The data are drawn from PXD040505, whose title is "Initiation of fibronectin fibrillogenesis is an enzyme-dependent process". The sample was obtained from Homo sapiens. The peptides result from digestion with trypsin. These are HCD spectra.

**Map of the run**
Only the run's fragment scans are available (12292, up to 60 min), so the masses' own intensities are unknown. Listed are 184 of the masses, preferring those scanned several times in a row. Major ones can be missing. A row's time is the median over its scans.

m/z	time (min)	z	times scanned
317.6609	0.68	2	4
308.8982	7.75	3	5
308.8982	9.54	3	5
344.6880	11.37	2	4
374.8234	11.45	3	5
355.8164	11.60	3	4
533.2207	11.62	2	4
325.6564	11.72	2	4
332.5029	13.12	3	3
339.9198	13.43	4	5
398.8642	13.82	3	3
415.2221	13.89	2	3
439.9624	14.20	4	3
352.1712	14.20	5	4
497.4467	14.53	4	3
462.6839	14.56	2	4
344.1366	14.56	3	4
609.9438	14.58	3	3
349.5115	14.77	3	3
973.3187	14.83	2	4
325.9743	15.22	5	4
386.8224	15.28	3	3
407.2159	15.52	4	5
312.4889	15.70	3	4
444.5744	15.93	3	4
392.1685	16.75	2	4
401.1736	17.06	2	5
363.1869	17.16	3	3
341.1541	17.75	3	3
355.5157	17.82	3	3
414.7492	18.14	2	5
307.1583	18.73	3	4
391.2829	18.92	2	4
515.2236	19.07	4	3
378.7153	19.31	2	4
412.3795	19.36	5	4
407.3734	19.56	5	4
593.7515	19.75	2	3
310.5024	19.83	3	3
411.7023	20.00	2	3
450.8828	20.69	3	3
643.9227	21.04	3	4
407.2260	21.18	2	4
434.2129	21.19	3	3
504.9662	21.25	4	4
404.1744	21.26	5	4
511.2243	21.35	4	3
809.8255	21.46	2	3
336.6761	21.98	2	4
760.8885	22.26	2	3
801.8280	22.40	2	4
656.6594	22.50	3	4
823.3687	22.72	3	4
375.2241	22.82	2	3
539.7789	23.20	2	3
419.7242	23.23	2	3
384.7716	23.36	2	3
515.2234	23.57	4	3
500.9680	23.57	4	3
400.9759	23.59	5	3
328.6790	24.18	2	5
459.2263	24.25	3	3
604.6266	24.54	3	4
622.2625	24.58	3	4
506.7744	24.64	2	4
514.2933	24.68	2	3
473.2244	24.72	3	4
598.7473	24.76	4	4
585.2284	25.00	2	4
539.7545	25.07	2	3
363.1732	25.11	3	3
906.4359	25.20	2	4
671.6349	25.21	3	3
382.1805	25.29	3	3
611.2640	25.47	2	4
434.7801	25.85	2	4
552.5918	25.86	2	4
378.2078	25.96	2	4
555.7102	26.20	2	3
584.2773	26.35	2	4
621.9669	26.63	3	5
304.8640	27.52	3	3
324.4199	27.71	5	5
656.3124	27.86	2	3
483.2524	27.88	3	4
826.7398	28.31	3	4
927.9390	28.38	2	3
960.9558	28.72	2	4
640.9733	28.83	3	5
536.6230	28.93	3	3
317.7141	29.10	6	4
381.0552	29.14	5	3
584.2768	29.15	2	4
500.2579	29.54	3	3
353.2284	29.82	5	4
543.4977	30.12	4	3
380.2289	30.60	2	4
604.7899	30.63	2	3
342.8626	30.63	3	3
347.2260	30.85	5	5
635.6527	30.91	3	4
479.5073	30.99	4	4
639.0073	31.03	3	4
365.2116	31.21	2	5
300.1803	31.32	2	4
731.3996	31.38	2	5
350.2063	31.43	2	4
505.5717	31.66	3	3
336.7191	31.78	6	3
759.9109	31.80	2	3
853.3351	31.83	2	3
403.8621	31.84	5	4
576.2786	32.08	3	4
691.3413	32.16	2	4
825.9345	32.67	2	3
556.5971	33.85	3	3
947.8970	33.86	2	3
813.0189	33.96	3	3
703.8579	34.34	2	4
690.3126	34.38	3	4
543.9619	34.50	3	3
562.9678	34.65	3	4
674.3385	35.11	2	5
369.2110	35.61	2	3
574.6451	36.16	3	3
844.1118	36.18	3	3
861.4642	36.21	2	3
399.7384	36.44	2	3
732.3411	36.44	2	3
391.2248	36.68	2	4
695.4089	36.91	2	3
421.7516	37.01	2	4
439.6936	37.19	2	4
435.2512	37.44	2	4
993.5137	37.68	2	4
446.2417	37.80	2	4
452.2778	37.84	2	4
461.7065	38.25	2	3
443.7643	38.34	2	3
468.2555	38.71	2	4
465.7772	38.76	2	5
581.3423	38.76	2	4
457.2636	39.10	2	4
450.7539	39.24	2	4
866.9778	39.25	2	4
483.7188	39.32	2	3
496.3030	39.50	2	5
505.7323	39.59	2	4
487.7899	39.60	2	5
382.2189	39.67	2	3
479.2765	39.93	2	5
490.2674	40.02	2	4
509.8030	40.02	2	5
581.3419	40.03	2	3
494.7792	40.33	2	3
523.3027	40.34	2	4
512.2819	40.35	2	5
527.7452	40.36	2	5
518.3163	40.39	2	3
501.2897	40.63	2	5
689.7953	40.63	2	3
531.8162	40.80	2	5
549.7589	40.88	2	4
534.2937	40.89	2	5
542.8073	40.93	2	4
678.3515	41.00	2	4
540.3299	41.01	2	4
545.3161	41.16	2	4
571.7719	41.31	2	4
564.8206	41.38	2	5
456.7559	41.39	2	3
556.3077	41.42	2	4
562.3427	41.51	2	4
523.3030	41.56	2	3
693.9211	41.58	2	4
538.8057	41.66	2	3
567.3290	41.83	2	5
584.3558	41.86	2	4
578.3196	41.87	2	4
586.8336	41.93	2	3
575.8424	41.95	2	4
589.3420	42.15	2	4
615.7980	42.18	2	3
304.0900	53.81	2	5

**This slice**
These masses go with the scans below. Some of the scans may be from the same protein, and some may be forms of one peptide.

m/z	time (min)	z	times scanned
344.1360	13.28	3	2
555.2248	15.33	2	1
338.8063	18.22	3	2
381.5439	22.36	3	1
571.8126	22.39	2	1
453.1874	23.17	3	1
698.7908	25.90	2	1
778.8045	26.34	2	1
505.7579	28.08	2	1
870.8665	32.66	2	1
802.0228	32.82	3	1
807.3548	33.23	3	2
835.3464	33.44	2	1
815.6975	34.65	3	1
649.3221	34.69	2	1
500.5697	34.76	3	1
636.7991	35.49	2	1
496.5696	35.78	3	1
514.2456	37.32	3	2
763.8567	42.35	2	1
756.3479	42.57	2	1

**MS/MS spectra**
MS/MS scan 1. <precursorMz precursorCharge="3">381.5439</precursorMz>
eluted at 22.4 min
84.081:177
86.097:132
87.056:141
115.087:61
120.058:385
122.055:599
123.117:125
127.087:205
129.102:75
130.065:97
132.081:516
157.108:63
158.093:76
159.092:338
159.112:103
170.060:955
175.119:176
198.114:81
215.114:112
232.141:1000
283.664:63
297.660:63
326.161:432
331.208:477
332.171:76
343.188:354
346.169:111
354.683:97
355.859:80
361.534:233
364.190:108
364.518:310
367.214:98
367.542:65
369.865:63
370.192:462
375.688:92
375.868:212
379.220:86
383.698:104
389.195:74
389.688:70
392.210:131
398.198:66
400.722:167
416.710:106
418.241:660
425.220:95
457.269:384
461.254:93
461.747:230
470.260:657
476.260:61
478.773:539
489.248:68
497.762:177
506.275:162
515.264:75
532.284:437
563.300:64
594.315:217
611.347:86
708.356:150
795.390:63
Proposed sequence: WRPK[Carbamyl]NSVGR - good
From: Fibronectin (FN1, P02751)
Marked peaks: N immonium 87.056, y1-H2O 157.108, y1-NH3 158.093, W immonium 159.092, y1 175.119, y2-NH3 215.114, y2 232.141, b4-NH3²⁺ 297.660, b2-NH3 326.161, y3 331.208, b2 343.188, b5-NH3²⁺ 354.683, parent-NH3³⁺ 375.868, y7-NH3²⁺ 392.210, b6-NH3²⁺ 398.198, y7²⁺ 400.722, y4 418.241, y8-NH3²⁺ 470.260, y8²⁺ 478.773, y5 532.284, b4-NH3 594.315, b4 611.347, b5-NH3 708.356, b6-NH3 795.390

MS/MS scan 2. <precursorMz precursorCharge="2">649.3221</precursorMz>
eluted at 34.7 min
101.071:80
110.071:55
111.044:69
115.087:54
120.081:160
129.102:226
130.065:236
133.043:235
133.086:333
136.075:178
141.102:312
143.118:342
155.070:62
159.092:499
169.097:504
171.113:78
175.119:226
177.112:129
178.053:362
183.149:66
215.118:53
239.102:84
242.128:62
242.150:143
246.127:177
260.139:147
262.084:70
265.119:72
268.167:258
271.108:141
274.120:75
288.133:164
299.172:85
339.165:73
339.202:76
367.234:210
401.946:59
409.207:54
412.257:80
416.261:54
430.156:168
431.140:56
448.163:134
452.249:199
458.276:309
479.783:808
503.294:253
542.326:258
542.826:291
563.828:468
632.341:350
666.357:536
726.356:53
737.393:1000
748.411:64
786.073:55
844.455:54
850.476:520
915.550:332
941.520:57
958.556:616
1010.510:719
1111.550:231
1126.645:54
Proposed sequence: WTC[Carbamidomethyl]IAYSQLR - firm
From: Fibronectin (FN1, P02751)
Marked peaks: Q immonium 101.071, C(cam) immonium 133.043, Y immonium 136.075, W immonium 159.092, y1 175.119, a2 260.139, b2 288.133, y3 416.261, b3-H2O 430.156, b3 448.163, y4 503.294, y5 666.357, y6 737.393, y7 850.476, y8 1010.510, y9 1111.550

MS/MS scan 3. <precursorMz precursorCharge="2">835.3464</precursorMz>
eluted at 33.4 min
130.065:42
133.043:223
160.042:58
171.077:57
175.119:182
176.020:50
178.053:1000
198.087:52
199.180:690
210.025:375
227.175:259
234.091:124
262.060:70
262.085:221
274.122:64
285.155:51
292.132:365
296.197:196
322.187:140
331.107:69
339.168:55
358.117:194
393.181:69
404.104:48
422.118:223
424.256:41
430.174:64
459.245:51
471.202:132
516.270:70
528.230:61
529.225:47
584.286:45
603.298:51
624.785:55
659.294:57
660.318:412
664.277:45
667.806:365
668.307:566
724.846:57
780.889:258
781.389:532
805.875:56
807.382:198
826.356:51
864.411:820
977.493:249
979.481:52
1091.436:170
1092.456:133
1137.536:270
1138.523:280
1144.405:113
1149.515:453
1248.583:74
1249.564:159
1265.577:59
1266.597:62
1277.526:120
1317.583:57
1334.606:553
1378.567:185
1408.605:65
Proposed sequence: C[Carbamidomethyl]TC[Carbamidomethyl]VGNGRGEWTC[Carbamidomethyl]I - good
From: Fibronectin (FN1, P02751)
Marked peaks: a1 133.043, a2 234.091, b2 262.085, y2-H2O 274.122, y2 292.132, y3 393.181, b3-H2O 404.104, b3 422.118, y11²⁺ 624.785, parent-H2O²⁺ 826.356, b10 1091.436, y10 1149.515, y11 1248.583, b11 1277.526, b12 1378.567, y12 1408.605

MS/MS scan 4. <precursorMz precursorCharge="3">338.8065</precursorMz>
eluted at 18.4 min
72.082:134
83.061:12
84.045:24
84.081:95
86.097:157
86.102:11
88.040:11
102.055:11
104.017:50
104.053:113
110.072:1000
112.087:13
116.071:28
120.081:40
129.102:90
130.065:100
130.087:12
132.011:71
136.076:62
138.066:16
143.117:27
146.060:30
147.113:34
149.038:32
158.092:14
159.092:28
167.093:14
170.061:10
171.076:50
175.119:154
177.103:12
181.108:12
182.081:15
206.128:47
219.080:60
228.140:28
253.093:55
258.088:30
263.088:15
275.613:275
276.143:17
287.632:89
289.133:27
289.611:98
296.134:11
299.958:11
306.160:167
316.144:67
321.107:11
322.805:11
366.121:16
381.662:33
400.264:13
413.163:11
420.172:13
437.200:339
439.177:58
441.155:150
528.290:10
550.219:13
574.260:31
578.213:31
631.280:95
Proposed sequence: HDMGHMMR - firm
From: Fibronectin (FN1, P02751)
Marked peaks: D immonium 88.040, M immonium 104.053, H immonium 110.072, R-NH3 immonium 112.087, y1-NH3 158.092, y1 175.119, b2 253.093, int MM 263.088, y4²⁺ 287.632, y2-NH3 289.133, b5²⁺ 289.611, y2 306.160, y5²⁺ 316.144, b3-H2O 366.121, y6²⁺ 381.662, a4 413.163, y3-NH3 420.172, y3 437.200, y7²⁺ 439.177, b4 441.155, a5 550.219, y4 574.260, b5 578.213, y5 631.280

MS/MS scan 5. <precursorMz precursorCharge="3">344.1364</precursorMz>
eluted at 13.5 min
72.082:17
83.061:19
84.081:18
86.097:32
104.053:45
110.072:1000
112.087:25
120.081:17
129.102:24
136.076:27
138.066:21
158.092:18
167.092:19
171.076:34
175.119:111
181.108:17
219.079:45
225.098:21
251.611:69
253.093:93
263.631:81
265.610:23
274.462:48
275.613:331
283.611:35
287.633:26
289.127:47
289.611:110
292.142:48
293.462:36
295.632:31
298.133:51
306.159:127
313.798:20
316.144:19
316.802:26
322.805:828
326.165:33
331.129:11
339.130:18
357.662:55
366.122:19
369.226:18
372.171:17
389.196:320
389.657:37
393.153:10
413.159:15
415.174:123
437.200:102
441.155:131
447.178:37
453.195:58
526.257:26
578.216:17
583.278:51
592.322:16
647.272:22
Against scan 4, the neutral mass is about 15.99 Da heavier. Recurring here: scan 4's b2, b4, b5, b5²⁺, y1 and y2. Shifted by that mass, divided by the ion's charge: scan 4's y3 to 453.195, y4²⁺ to 295.632, y5 to 647.272, y6²⁺ to 389.657, y7²⁺ to 447.178.
Proposed sequence: HDMGHM[Oxidation]MR - good
From: Fibronectin (FN1, P02751)
Marked peaks: M immonium 104.053, H immonium 110.072, R-NH3 immonium 112.087, y1-NH3 158.092, y1 175.119, a2 225.098, b2 253.093, y4-CH4SO²⁺ 263.631, b5²⁺ 289.611, y4²⁺ 295.632, y2 306.159, parent-CH4SO³⁺ 322.805, y6-CH4SO²⁺ 357.662, b3-H2O 366.122, y3-CH4SO 389.196, y6²⁺ 389.657, a4 413.159, y7-CH4SO²⁺ 415.174, b4 441.155, y7²⁺ 447.178, y3 453.195, y4-CH4SO 526.257, b5 578.216, y5-CH4SO 583.278, y5 647.272

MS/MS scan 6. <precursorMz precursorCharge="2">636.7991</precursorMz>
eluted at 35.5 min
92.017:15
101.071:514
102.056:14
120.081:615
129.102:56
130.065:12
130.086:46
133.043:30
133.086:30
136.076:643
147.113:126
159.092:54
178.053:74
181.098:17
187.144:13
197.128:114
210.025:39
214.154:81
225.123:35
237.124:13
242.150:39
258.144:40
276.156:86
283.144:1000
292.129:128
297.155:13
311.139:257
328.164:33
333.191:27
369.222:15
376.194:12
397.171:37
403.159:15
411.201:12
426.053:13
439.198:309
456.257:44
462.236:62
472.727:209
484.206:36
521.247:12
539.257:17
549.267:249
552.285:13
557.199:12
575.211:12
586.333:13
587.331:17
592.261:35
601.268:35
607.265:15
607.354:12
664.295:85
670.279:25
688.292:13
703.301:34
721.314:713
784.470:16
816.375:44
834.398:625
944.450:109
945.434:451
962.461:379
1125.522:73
Proposed sequence: FYQIGDSWEK - firm
From: Fibronectin (FN1, P02751)
Marked peaks: Q immonium 101.071, E immonium 102.056, F immonium 120.081, y1-H2O 129.102, y1-NH3 130.086, Y immonium 136.076, y1 147.113, W immonium 159.092, int QI-CO 214.154, int QI 242.150, y2-H2O 258.144, y2 276.156, a2 283.144, int YQ 292.129, b2 311.139, int SWE 403.159, a3 411.201, b3 439.198, y3 462.236, y8-H2O²⁺ 472.727, y4 549.267, b4 552.285, y5 664.295, y6-H2O 703.301, y6 721.314, y7 834.398, y8-H2O 944.450, y8-NH3 945.434, y8 962.461, y9 1125.522

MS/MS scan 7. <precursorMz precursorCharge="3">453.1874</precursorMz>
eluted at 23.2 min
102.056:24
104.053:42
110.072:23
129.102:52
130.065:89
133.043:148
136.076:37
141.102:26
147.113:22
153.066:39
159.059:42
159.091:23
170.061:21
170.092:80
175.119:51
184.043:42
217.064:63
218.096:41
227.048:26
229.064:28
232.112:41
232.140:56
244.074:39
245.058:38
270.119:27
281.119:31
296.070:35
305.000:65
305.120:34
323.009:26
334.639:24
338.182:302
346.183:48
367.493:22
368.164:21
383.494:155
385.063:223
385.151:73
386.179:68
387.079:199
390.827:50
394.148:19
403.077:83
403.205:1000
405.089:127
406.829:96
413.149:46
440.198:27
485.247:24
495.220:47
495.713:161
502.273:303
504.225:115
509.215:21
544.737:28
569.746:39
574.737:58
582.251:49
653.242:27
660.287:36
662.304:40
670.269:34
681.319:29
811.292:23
Proposed sequence: M[Oxidation]MRC[Carbamidomethyl]TC[Carbamidomethyl]VGNGR - tentative; else MM[Oxidation]RC[Carbamidomethyl]TC[Carbamidomethyl]VGNGR - tentative
The site of the modification is ambiguous.
From: Fibronectin (FN1, P02751)
Marked peaks, assuming the first: M immonium 104.053, C(cam) immonium 133.043, y1 175.119, b3²⁺ 218.096, y2 232.140, y3 346.183, y4-NH3 386.179, y4 403.205, y5-NH3 485.247, y5 502.273, y6 662.304

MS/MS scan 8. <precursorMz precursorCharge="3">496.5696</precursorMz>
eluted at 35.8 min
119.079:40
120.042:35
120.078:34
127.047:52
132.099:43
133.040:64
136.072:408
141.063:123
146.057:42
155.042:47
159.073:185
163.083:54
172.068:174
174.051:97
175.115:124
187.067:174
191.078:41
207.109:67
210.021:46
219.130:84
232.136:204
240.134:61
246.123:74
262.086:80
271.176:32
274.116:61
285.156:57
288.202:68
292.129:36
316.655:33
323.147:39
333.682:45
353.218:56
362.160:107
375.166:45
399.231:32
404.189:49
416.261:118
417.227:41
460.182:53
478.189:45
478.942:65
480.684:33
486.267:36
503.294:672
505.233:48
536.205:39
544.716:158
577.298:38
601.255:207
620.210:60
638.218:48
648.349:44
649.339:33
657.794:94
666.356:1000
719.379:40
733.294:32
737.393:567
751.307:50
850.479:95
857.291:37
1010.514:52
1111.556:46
Compared with scan 2, the neutral mass is about 190.06 Da heavier. The peaks in common include scan 2's y3, y4, y5, y6, y7, y8 and y9. Moved by the same mass: that scan's b2 to 478.189 (b4 here), b3 to 638.218 (b5 here).
Proposed sequence: GEW[Trp->Kynurenin]TC[Carbamidomethyl]IAYSQLR - good
From: Fibronectin (FN1, P02751)
Marked peaks: int TC[Carbamidomethyl] 262.086, y2-NH3 271.176, int W[Trp->Kynurenin]T-H2O 274.116, y2 288.202, int W[Trp->Kynurenin]T 292.129, y5²⁺ 333.682, int TC[Carbamidomethyl]I 375.166, y3-NH3 399.231, y3 416.261, y7-NH3²⁺ 417.227, b4-H2O 460.182, b4 478.189, y4-NH3 486.267, y4 503.294, b5-H2O 620.210, b5 638.218, y5-H2O 648.349, y5 666.356, y6-H2O 719.379, b6-H2O 733.294, y6 737.393, b6 751.307, y7 850.479, y8 1010.514, y9 1111.556

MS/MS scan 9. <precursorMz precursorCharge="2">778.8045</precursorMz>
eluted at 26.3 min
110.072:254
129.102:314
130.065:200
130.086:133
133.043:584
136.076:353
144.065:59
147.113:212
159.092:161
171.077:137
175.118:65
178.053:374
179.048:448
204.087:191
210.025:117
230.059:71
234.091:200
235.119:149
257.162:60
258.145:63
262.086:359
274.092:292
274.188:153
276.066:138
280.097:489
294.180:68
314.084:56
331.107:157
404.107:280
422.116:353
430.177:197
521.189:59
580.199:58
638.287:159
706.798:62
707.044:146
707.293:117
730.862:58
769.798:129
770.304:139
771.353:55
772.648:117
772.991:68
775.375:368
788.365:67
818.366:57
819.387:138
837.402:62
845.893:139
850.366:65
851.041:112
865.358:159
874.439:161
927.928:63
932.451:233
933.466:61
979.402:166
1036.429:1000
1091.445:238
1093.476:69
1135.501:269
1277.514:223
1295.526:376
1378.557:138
Compared with scan 3, the neutral mass is about 113.08 Da lighter. Recurring here: scan 3's b2, b3, b10, b11 and b12. Moved by the same mass: that scan's y2 to 179.048 (y1 here), y3 to 280.097 (y2 here), y10 to 1036.429 (y9 here), y11 to 1135.501 (y10 here), y12 to 1295.526 (y11 here).
Proposed sequence: C[Carbamidomethyl]TC[Carbamidomethyl]VGNGRGEWTC[Carbamidomethyl] - firm
From: Fibronectin (FN1, P02751)
Marked peaks: a1 133.043, W immonium 159.092, y1 179.048, a2 234.091, b2 262.086, y2 280.097, b3-H2O 404.107, b3 422.116, b4 521.189, parent-H2O²⁺ 769.798, parent-NH3²⁺ 770.304, y7 865.358, y8 979.402, y9 1036.429, b10 1091.445, y10 1135.501, b11 1277.514, y11 1295.526, b12 1378.557

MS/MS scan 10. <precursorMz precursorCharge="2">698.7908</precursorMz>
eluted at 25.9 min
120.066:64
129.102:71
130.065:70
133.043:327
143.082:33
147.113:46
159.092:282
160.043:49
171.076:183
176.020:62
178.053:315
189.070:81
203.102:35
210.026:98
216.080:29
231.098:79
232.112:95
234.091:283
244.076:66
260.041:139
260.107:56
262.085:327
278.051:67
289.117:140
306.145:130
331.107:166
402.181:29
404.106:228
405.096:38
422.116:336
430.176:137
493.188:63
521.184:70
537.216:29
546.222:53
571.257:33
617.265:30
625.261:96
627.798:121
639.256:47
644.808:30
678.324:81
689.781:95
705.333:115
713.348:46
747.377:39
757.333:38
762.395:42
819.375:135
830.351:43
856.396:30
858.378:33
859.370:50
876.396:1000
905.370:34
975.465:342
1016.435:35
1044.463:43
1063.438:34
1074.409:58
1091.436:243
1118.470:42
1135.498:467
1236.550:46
Relative to scan 9, this peptide measures about 160.03 Da lighter. Recurring here: scan 9's b2, b3, b4 and b10. Moved by the same mass: that scan's y2 to 120.066 (y1 here), y7 to 705.333 (y6 here), y8 to 819.375 (y7 here), y9 to 876.396 (y8 here), y10 to 975.465 (y9 here).
Proposed sequence: C[Carbamidomethyl]TC[Carbamidomethyl]VGNGRGEWT - firm
From: Fibronectin (FN1, P02751)
Marked peaks: y1 120.066, a1 133.043, W immonium 159.092, int C[Carbamidomethyl]V-CO 232.112, a2 234.091, b2-H2O 244.076, int C[Carbamidomethyl]V 260.107, b2 262.085, y2 306.145, b3-H2O 404.106, b3 422.116, a4 493.188, b4 521.184, b10-H2O²⁺ 537.216, b10²⁺ 546.222, b11²⁺ 639.256, parent-H2O²⁺ 689.781, y6 705.333, y7 819.375, y8-H2O 858.378, y8-NH3 859.370, y8 876.396, b8 905.370, y9 975.465, a10 1063.438, b10-NH3 1074.409, b10 1091.436, y10-NH3 1118.470, y10 1135.498, y11 1236.550

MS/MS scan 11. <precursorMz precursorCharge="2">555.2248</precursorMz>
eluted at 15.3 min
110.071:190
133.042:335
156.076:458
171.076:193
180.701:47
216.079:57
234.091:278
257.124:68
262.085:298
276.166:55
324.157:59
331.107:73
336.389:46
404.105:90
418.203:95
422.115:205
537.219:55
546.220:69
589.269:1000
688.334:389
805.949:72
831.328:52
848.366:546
Compared with scan 10, this peptide measures about 287.13 Da lighter. The peaks in common include that scan's b2 and b3. Shifted by that mass: scan 10's y6 to 418.203 (y4 here), y8 to 589.269 (y6 here), y9 to 688.334 (y7 here), y10 to 848.366 (y8 here).
Proposed sequence: C[Carbamidomethyl]TC[Carbamidomethyl]VGNGRGE - good
From: Fibronectin (FN1, P02751)
Marked peaks: a1 133.042, a2 234.091, b2 262.085, b3-H2O 404.105, y4 418.203, b3 422.115, parent-H2O²⁺ 546.220, y6 589.269, y7 688.334, y8 848.366

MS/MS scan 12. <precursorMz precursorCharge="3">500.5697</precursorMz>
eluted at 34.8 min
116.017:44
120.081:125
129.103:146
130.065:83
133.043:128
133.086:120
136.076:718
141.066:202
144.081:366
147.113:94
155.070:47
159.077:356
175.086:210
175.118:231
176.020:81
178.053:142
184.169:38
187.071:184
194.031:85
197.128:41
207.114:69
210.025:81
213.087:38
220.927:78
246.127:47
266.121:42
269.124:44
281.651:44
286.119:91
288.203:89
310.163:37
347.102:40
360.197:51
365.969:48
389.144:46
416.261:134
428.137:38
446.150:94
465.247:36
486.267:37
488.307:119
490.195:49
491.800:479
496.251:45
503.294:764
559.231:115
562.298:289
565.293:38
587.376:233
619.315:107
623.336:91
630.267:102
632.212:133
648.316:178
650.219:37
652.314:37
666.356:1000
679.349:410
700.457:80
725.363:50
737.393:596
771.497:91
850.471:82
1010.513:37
Against scan 8, the neutral mass is about 12.00 Da heavier. The peaks in common include that scan's y2, y3, y4, y5, y6, y7 and y8. Moved by the same mass: that scan's b4 to 490.195, b5 to 650.219.
Proposed sequence: GEW[Oxidation]TC[Carbamidomethyl]IAYSQLR - good
From: Fibronectin (FN1, P02751)
Marked peaks: C(cam) immonium 133.043, Y immonium 136.076, a2 159.077, y1 175.118, b2 187.071, y2 288.203, y6-H2O²⁺ 360.197, b3 389.144, y3 416.261, y4-NH3 486.267, b4 490.195, y4 503.294, b5-H2O 632.212, y10-H2O²⁺ 648.316, b5 650.219, y5 666.356, y6 737.393, y7 850.471, y8 1010.513

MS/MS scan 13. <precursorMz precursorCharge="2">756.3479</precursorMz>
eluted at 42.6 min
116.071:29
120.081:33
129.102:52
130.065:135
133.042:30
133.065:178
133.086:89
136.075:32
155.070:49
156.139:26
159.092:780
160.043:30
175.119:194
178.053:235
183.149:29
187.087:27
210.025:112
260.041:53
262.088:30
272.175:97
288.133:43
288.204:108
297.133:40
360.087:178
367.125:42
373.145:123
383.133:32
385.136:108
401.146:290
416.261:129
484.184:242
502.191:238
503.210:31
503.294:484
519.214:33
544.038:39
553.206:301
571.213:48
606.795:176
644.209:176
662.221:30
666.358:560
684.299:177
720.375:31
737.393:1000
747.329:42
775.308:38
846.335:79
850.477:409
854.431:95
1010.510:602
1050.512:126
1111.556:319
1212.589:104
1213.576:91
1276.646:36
Against scan 12, this peptide measures about 11.99 Da heavier. Shared peaks include that scan's y1, y2, y3, y4, y5, y6, y7 and y8. Moved by the same mass: that scan's b3 to 401.146, b4 to 502.191, b5 to 662.221.
Proposed sequence: [Formyl]-GEWTC[Carbamidomethyl]IAYSQLR - good
From: Fibronectin (FN1, P02751)
Marked peaks: C(cam) immonium 133.042, Y immonium 136.075, W immonium 159.092, y1 175.119, int TC[Carbamidomethyl] 262.088, int WT 288.133, y2 288.204, a3 373.145, b3-H2O 383.133, b3 401.146, y3 416.261, b4-H2O 484.184, b4 502.191, y4 503.294, b5-H2O 644.209, b5 662.221, y5 666.358, y6-NH3 720.375, y6 737.393, b6 775.308, b7 846.335, y7 850.477, y8 1010.510, y9 1111.556

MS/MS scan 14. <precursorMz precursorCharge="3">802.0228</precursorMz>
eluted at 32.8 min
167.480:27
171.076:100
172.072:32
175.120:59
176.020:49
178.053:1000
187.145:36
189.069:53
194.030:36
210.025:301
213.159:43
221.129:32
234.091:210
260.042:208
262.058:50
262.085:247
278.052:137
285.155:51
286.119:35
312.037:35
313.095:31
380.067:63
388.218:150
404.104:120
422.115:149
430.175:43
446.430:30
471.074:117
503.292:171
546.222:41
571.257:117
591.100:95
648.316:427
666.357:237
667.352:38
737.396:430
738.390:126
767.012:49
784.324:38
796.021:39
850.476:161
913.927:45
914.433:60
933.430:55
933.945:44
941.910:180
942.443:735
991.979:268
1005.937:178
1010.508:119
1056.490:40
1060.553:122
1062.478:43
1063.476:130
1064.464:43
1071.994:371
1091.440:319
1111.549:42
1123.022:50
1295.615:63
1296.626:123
Relative to scan 12, this peptide measures about 904.36 Da heavier. Recurring here: that scan's y1, y4, y5, y6, y7 and y8. Moved by the same mass: that scan's b2 to 1091.440 (b10 here).
Proposed sequence: C[Carbamidomethyl]TC[Carbamidomethyl]VGNGRGEW[Oxidation]TC[Carbamidomethyl]IAYSQLR - good
From: Fibronectin (FN1, P02751)
Marked peaks: int GN 172.072, y1 175.120, a2 234.091, b2 262.085, b3-H2O 404.104, b3 422.115, y4 503.292, b10²⁺ 546.222, y10-H2O²⁺ 648.316, y5 666.357, y6 737.396, parent-H2O³⁺ 796.021, y7 850.476, y15²⁺ 913.927, y15²⁺ iso1 914.433, y16-H2O²⁺ 933.430, y16²⁺ 942.443, y17²⁺ 991.979, y8 1010.508, y18-NH3²⁺ 1063.476, y18²⁺ 1071.994, b10 1091.440, y9 1111.549, y10-H2O 1295.615

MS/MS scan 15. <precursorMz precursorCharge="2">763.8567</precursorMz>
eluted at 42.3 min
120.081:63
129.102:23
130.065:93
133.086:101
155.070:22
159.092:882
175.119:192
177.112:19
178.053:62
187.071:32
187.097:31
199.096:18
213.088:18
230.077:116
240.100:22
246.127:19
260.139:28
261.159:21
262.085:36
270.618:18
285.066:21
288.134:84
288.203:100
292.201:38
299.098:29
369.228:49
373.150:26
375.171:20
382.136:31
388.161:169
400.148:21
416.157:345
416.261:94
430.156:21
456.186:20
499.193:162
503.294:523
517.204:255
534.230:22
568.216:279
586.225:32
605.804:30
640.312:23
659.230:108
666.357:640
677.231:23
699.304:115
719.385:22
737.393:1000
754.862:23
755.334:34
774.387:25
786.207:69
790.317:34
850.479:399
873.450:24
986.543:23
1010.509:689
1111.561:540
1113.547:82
Compared with scan 13, the neutral mass is about 15.02 Da heavier. Shared peaks include scan 13's y2, y3, y4, y5, y6, y7, y8 and y9. Moved by the same mass: that scan's b3 to 416.157, b4 to 517.204, b5 to 677.231, b6 to 790.317.
Proposed sequence: [Carbamyl]-GEWTC[Carbamidomethyl]IAYSQLR - good
From: Fibronectin (FN1, P02751)
Marked peaks: W immonium 159.092, y1 175.119, b2 230.077, int WT-CO 260.139, int TC[Carbamidomethyl] 262.085, int WT 288.134, y2 288.203, int TC[Carbamidomethyl]I 375.171, a3 388.161, b3 416.157, y3 416.261, b4-H2O 499.193, y4 503.294, b4 517.204, y10-H2O²⁺ 640.312, b5-H2O 659.230, y5 666.357, b5 677.231, y6-H2O 719.385, y6 737.393, b6 790.317, y7 850.479, y8 1010.509, y9 1111.561

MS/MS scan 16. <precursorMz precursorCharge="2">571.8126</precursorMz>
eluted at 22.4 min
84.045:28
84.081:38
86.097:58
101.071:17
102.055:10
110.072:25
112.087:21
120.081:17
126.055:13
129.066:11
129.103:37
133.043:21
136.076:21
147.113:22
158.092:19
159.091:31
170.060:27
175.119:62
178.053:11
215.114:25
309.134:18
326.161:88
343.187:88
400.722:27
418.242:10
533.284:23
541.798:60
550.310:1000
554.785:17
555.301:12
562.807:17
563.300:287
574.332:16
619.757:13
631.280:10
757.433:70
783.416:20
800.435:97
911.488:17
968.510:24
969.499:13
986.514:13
Same neutral mass as scan 1, in a different charge state and at about the same time. The peaks in common include that scan's b2, y1, y4 and y7²⁺.
Proposed sequence: WRPK[Carbamyl]NSVGR - good
From: Fibronectin (FN1, P02751)
Marked peaks: R-NH3 immonium 112.087, y1-NH3 158.092, W immonium 159.091, y1 175.119, y2-NH3 215.114, b2-NH3 326.161, b2 343.187, y7²⁺ 400.722, y4 418.242, parent-H2O²⁺ 562.807, parent-NH3²⁺ 563.300, y7-NH3 783.416, y7 800.435, b7 911.488, b8 968.510

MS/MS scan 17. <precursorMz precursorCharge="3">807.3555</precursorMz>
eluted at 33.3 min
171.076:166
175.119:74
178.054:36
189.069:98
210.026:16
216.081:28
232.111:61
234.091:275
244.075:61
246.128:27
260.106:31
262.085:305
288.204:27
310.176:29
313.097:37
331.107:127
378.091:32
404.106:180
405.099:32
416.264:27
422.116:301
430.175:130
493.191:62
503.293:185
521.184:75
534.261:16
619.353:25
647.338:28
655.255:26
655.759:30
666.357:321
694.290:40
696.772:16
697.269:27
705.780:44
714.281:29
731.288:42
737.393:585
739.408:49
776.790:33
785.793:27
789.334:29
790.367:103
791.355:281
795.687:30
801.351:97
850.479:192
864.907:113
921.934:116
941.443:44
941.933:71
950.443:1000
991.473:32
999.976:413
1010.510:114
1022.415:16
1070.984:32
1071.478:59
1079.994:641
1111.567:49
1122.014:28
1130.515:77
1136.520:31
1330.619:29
Against scan 14, the neutral mass is about 16.00 Da heavier. Recurring here: scan 14's b3, y1, y4, y5, y6, y7, y8 and y9. Moved by the same mass, divided by the ion's charge: scan 14's y15²⁺ to 921.934, y16²⁺ to 950.443, y17²⁺ to 999.976, y18²⁺ to 1079.994.
Proposed sequence: C[Carbamidomethyl]TC[Carbamidomethyl]VGNGRGEW[Dioxidation]TC[Carbamidomethyl]IAYSQLR - good
From: Fibronectin (FN1, P02751)
Marked peaks: y1 175.119, int C[Carbamidomethyl]V-CO 232.111, a2 234.091, b2-H2O 244.075, int C[Carbamidomethyl]V 260.106, b2 262.085, y2 288.204, b3-H2O 404.106, y3 416.264, b3 422.116, a4 493.191, y4 503.293, b4 521.184, b11²⁺ 655.255, b11²⁺ iso1 655.759, y5 666.357, b12-H2O²⁺ 696.772, b12-NH3²⁺ 697.269, b12²⁺ 705.780, y6 737.393, b13-H2O²⁺ 776.790, b13²⁺ 785.793, parent-H2O³⁺ 801.351, y7 850.479, y14²⁺ 864.907, y15²⁺ 921.934, y16-H2O²⁺ 941.443, y16-NH3²⁺ 941.933, y16²⁺ 950.443, y17-NH3²⁺ 991.473, y17²⁺ 999.976, y8 1010.510, y18-H2O²⁺ 1070.984, y18-NH3²⁺ 1071.478, y18²⁺ 1079.994, y9 1111.567, y19²⁺ 1130.515

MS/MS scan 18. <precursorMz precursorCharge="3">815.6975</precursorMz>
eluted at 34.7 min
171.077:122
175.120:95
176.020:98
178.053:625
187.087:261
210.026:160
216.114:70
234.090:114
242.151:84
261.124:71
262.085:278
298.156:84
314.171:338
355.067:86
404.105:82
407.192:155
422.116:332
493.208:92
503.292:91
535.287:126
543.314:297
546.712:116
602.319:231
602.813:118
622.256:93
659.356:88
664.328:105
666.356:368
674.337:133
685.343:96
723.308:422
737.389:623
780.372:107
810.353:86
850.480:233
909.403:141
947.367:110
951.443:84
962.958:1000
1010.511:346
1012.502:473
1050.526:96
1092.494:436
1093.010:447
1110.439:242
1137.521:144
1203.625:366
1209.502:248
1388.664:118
Proposed sequence: C[Carbamidomethyl]TC[Carbamidomethyl]VGNGRGE[Carbamidomethyl]WTC[Carbamidomethyl]IAYSQLR - speculative
From: Fibronectin (FN1, P02751), if the peptide is right
Marked peaks: y1 175.120, a2 234.090, int QL 242.151, b2 262.085, b3-H2O 404.105, b3 422.116, y4 503.292, y5 666.356, y6 737.389, y7 850.480, y16²⁺ 962.958, y8 1010.511, y17²⁺ 1012.502, y18²⁺ 1092.494

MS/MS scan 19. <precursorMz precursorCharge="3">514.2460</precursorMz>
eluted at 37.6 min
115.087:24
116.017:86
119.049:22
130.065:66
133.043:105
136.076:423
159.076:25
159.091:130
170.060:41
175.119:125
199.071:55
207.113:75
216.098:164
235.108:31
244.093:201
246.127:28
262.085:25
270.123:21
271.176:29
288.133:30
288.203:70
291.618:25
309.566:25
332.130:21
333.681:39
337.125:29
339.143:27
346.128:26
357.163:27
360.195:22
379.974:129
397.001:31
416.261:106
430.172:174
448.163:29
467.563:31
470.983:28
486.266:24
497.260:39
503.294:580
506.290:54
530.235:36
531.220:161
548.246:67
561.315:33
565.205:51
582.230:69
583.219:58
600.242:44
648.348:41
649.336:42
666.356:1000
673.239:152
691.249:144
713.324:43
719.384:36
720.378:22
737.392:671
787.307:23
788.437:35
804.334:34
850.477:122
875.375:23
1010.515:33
Compared with scan 15, this peptide measures about 14.02 Da heavier. Recurring here: scan 15's y1, y2, y3, y4, y5, y6, y7 and y8. Shifted by that mass: scan 15's b2 to 244.093, b3 to 430.172, b4 to 531.220, b5 to 691.249, b6 to 804.334.
Proposed sequence: [Carbamidomethyl]-GEWTC[Carbamidomethyl]IAYSQLR - fair
From: Fibronectin (FN1, P02751), if the peptide is right
Marked peaks: C(cam) immonium 133.043, Y immonium 136.076, W immonium 159.091, y1 175.119, int AY-CO 207.113, a2 216.098, int AY 235.108, b2 244.093, int TC[Carbamidomethyl] 262.085, int WT-H2O 270.123, y2-NH3 271.176, int WT 288.133, y2 288.203, y5²⁺ 333.681, y6-H2O²⁺ 360.195, y3 416.261, b3 430.172, int WTC[Carbamidomethyl] 448.163, y4-NH3 486.266, y4 503.294, b4 531.220, y5-H2O 648.348, y5-NH3 649.336, y5 666.356, b5-H2O 673.239, b5 691.249, y6-H2O 719.384, y6 737.392, b6 804.334, y7 850.477, b7 875.375, y8 1010.515

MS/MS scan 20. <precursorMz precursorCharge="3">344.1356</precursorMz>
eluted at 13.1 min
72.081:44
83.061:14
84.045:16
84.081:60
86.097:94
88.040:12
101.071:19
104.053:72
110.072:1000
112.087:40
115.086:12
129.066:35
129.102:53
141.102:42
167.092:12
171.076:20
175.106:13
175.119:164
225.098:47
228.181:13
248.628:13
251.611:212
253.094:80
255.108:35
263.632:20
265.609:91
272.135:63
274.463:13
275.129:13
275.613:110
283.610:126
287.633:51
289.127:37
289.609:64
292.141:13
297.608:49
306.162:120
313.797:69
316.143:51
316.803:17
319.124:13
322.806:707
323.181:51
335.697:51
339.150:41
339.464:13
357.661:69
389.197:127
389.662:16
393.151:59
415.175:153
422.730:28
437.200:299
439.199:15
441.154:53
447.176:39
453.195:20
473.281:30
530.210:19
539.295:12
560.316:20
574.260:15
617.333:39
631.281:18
Same precursor as scan 5 and at about the same time. A modification may sit on another residue here, which would move the fragments between the two sites. Shared peaks include scan 5's b2, y1, y2, y6²⁺ and y7²⁺.
Proposed sequence: HDM[Oxidation]GHMMR - good
From: Fibronectin (FN1, P02751)
Marked peaks: D immonium 88.040, M immonium 104.053, H immonium 110.072, R-NH3 immonium 112.087, y1 175.119, a2 225.098, b2 253.094, y4²⁺ 287.633, b5²⁺ 297.608, y2 306.162, y5²⁺ 316.143, parent-CH4SO³⁺ 322.806, y6-CH4SO²⁺ 357.661, y6²⁺ 389.662, b4-CH4SO 393.151, y7-CH4SO²⁺ 415.175, y3 437.200, y7²⁺ 447.176, b5-CH4SO 530.210, y4 574.260, y5 631.281

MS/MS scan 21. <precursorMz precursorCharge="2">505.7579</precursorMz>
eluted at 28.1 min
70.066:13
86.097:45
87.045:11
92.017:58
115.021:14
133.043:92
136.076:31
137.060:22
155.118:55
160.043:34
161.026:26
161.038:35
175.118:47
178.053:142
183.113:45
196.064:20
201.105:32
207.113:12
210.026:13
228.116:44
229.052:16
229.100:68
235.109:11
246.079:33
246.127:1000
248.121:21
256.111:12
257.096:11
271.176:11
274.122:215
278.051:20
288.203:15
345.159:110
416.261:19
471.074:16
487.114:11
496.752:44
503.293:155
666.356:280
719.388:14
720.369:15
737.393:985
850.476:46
Against scan 2, this peptide measures about 287.13 Da lighter. Shared peaks include scan 2's y1, y3, y4, y5, y6 and y7.
Proposed sequence: C[Carbamidomethyl]IAYSQLR - firm
From: Fibronectin (FN1, P02751)
Marked peaks: L/I immonium 86.097, a1 133.043, Y immonium 136.076, y1 175.118, int AY-CO 207.113, int AY 235.109, a2 246.127, b2-H2O 256.111, y2-NH3 271.176, b2 274.122, y2 288.203, b3 345.159, y3 416.261, parent-H2O²⁺ 496.752, y4 503.293, y5 666.356, y6-H2O 719.388, y6-NH3 720.369, y6 737.393, y7 850.476

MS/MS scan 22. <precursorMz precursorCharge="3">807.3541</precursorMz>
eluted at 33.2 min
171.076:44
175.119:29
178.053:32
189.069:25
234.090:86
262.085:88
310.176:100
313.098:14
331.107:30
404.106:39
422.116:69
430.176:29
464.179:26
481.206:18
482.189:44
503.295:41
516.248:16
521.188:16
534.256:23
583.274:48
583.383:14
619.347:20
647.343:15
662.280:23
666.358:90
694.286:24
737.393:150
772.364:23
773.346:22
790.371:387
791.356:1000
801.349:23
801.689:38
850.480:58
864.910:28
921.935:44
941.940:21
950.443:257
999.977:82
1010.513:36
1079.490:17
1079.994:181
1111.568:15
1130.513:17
Same precursor as scan 17 and at about the same time. Recurring here: that scan's y8, y9, y14²⁺, y15²⁺, y16²⁺, y17²⁺, y18²⁺ and y19²⁺.
Proposed sequence: C[Carbamidomethyl]TC[Carbamidomethyl]VGNGRGEW[Dioxidation]TC[Carbamidomethyl]IAYSQLR - fair
From: Fibronectin (FN1, P02751), if the peptide is right
Marked peaks: y1 175.119, a2 234.090, b2 262.085, b3-H2O 404.106, b3 422.116, y4 503.295, b4 521.188, y5 666.358, y6 737.393, parent-H2O³⁺ 801.349, parent-NH3³⁺ 801.689, y7 850.480, y14²⁺ 864.910, y15²⁺ 921.935, y16-NH3²⁺ 941.940, y16²⁺ 950.443, y17²⁺ 999.977, y8 1010.513, y18²⁺ 1079.994, y9 1111.568, y19²⁺ 1130.513

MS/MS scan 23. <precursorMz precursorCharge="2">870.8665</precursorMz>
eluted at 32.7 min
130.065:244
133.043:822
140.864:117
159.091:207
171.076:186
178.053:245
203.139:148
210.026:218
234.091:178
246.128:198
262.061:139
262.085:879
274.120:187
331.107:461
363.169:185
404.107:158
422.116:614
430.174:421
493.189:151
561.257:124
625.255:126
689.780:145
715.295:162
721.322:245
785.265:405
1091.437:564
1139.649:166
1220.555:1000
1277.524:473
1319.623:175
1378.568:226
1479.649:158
Against scan 3, the neutral mass is about 71.04 Da heavier. Recurring here: that scan's b2, b3, b10, b11 and b12. Moved by the same mass: that scan's y2 to 363.169 (y3 here), y10 to 1220.555 (y11 here), y11 to 1319.623 (y12 here), y12 to 1479.649 (y13 here).
Proposed sequence: C[Carbamidomethyl]TC[Carbamidomethyl]VGNGRGEWTC[Carbamidomethyl]IA - firm
From: Fibronectin (FN1, P02751)
Marked peaks: a1 133.043, W immonium 159.091, y2 203.139, a2 234.091, int C[Carbamidomethyl]I-CO 246.128, b2 262.085, int C[Carbamidomethyl]I 274.120, y3 363.169, b3-H2O 404.107, b3 422.116, b12²⁺ 689.780, b10 1091.437, y11 1220.555, b11 1277.524, y12 1319.623, b12 1378.568, y13 1479.649

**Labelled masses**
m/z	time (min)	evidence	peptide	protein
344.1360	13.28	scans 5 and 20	HDMGHM[Oxidation]MR	FN1
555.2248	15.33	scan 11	C[Carbamidomethyl]TC[Carbamidomethyl]VGNGRGE	FN1
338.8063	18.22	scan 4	HDMGHMMR	FN1
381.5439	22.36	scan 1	WRPK[Carbamyl]NSVGR	FN1
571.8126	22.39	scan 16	WRPK[Carbamyl]NSVGR	FN1
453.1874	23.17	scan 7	M[Oxidation]MRC[Carbamidomethyl]TC[Carbamidomethyl]VGNGR (site uncertain)	FN1
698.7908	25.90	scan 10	C[Carbamidomethyl]TC[Carbamidomethyl]VGNGRGEWT	FN1
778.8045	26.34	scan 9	C[Carbamidomethyl]TC[Carbamidomethyl]VGNGRGEWTC[Carbamidomethyl]	FN1
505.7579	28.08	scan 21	C[Carbamidomethyl]IAYSQLR	FN1
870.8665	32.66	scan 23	C[Carbamidomethyl]TC[Carbamidomethyl]VGNGRGEWTC[Carbamidomethyl]IA	FN1
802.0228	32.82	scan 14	C[Carbamidomethyl]TC[Carbamidomethyl]VGNGRGEW[Oxidation]TC[Carbamidomethyl]IAYSQLR	FN1
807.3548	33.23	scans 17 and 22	C[Carbamidomethyl]TC[Carbamidomethyl]VGNGRGEW[Dioxidation]TC[Carbamidomethyl]IAYSQLR	FN1
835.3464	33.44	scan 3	C[Carbamidomethyl]TC[Carbamidomethyl]VGNGRGEWTC[Carbamidomethyl]I	FN1
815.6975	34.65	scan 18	C[Carbamidomethyl]TC[Carbamidomethyl]VGNGRGE[Carbamidomethyl]WTC[Carbamidomethyl]IAYSQLR (only a guess)	FN1, if the peptide is right
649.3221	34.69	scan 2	WTC[Carbamidomethyl]IAYSQLR	FN1
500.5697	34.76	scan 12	GEW[Oxidation]TC[Carbamidomethyl]IAYSQLR	FN1
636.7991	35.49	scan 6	FYQIGDSWEK	FN1
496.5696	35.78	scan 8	GEW[Trp->Kynurenin]TC[Carbamidomethyl]IAYSQLR	FN1
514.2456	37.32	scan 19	[Carbamidomethyl]-GEWTC[Carbamidomethyl]IAYSQLR (uncertain)	FN1, if the peptide is right
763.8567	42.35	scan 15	[Carbamyl]-GEWTC[Carbamidomethyl]IAYSQLR	FN1
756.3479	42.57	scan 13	[Formyl]-GEWTC[Carbamidomethyl]IAYSQLR	FN1

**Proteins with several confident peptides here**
- Scans 1, 2, 3, 4, 5, 6, 7, 8, 9, 10, 11, 12, 13, 14, 15, 16, 17, 20, 21 and 23: 13 peptides of Fibronectin (FN1, P02751). These scans cover residues 488-515, 569-578 and 645-653 of its 2477 residues. Scans 18, 19 and 22 may belong here too.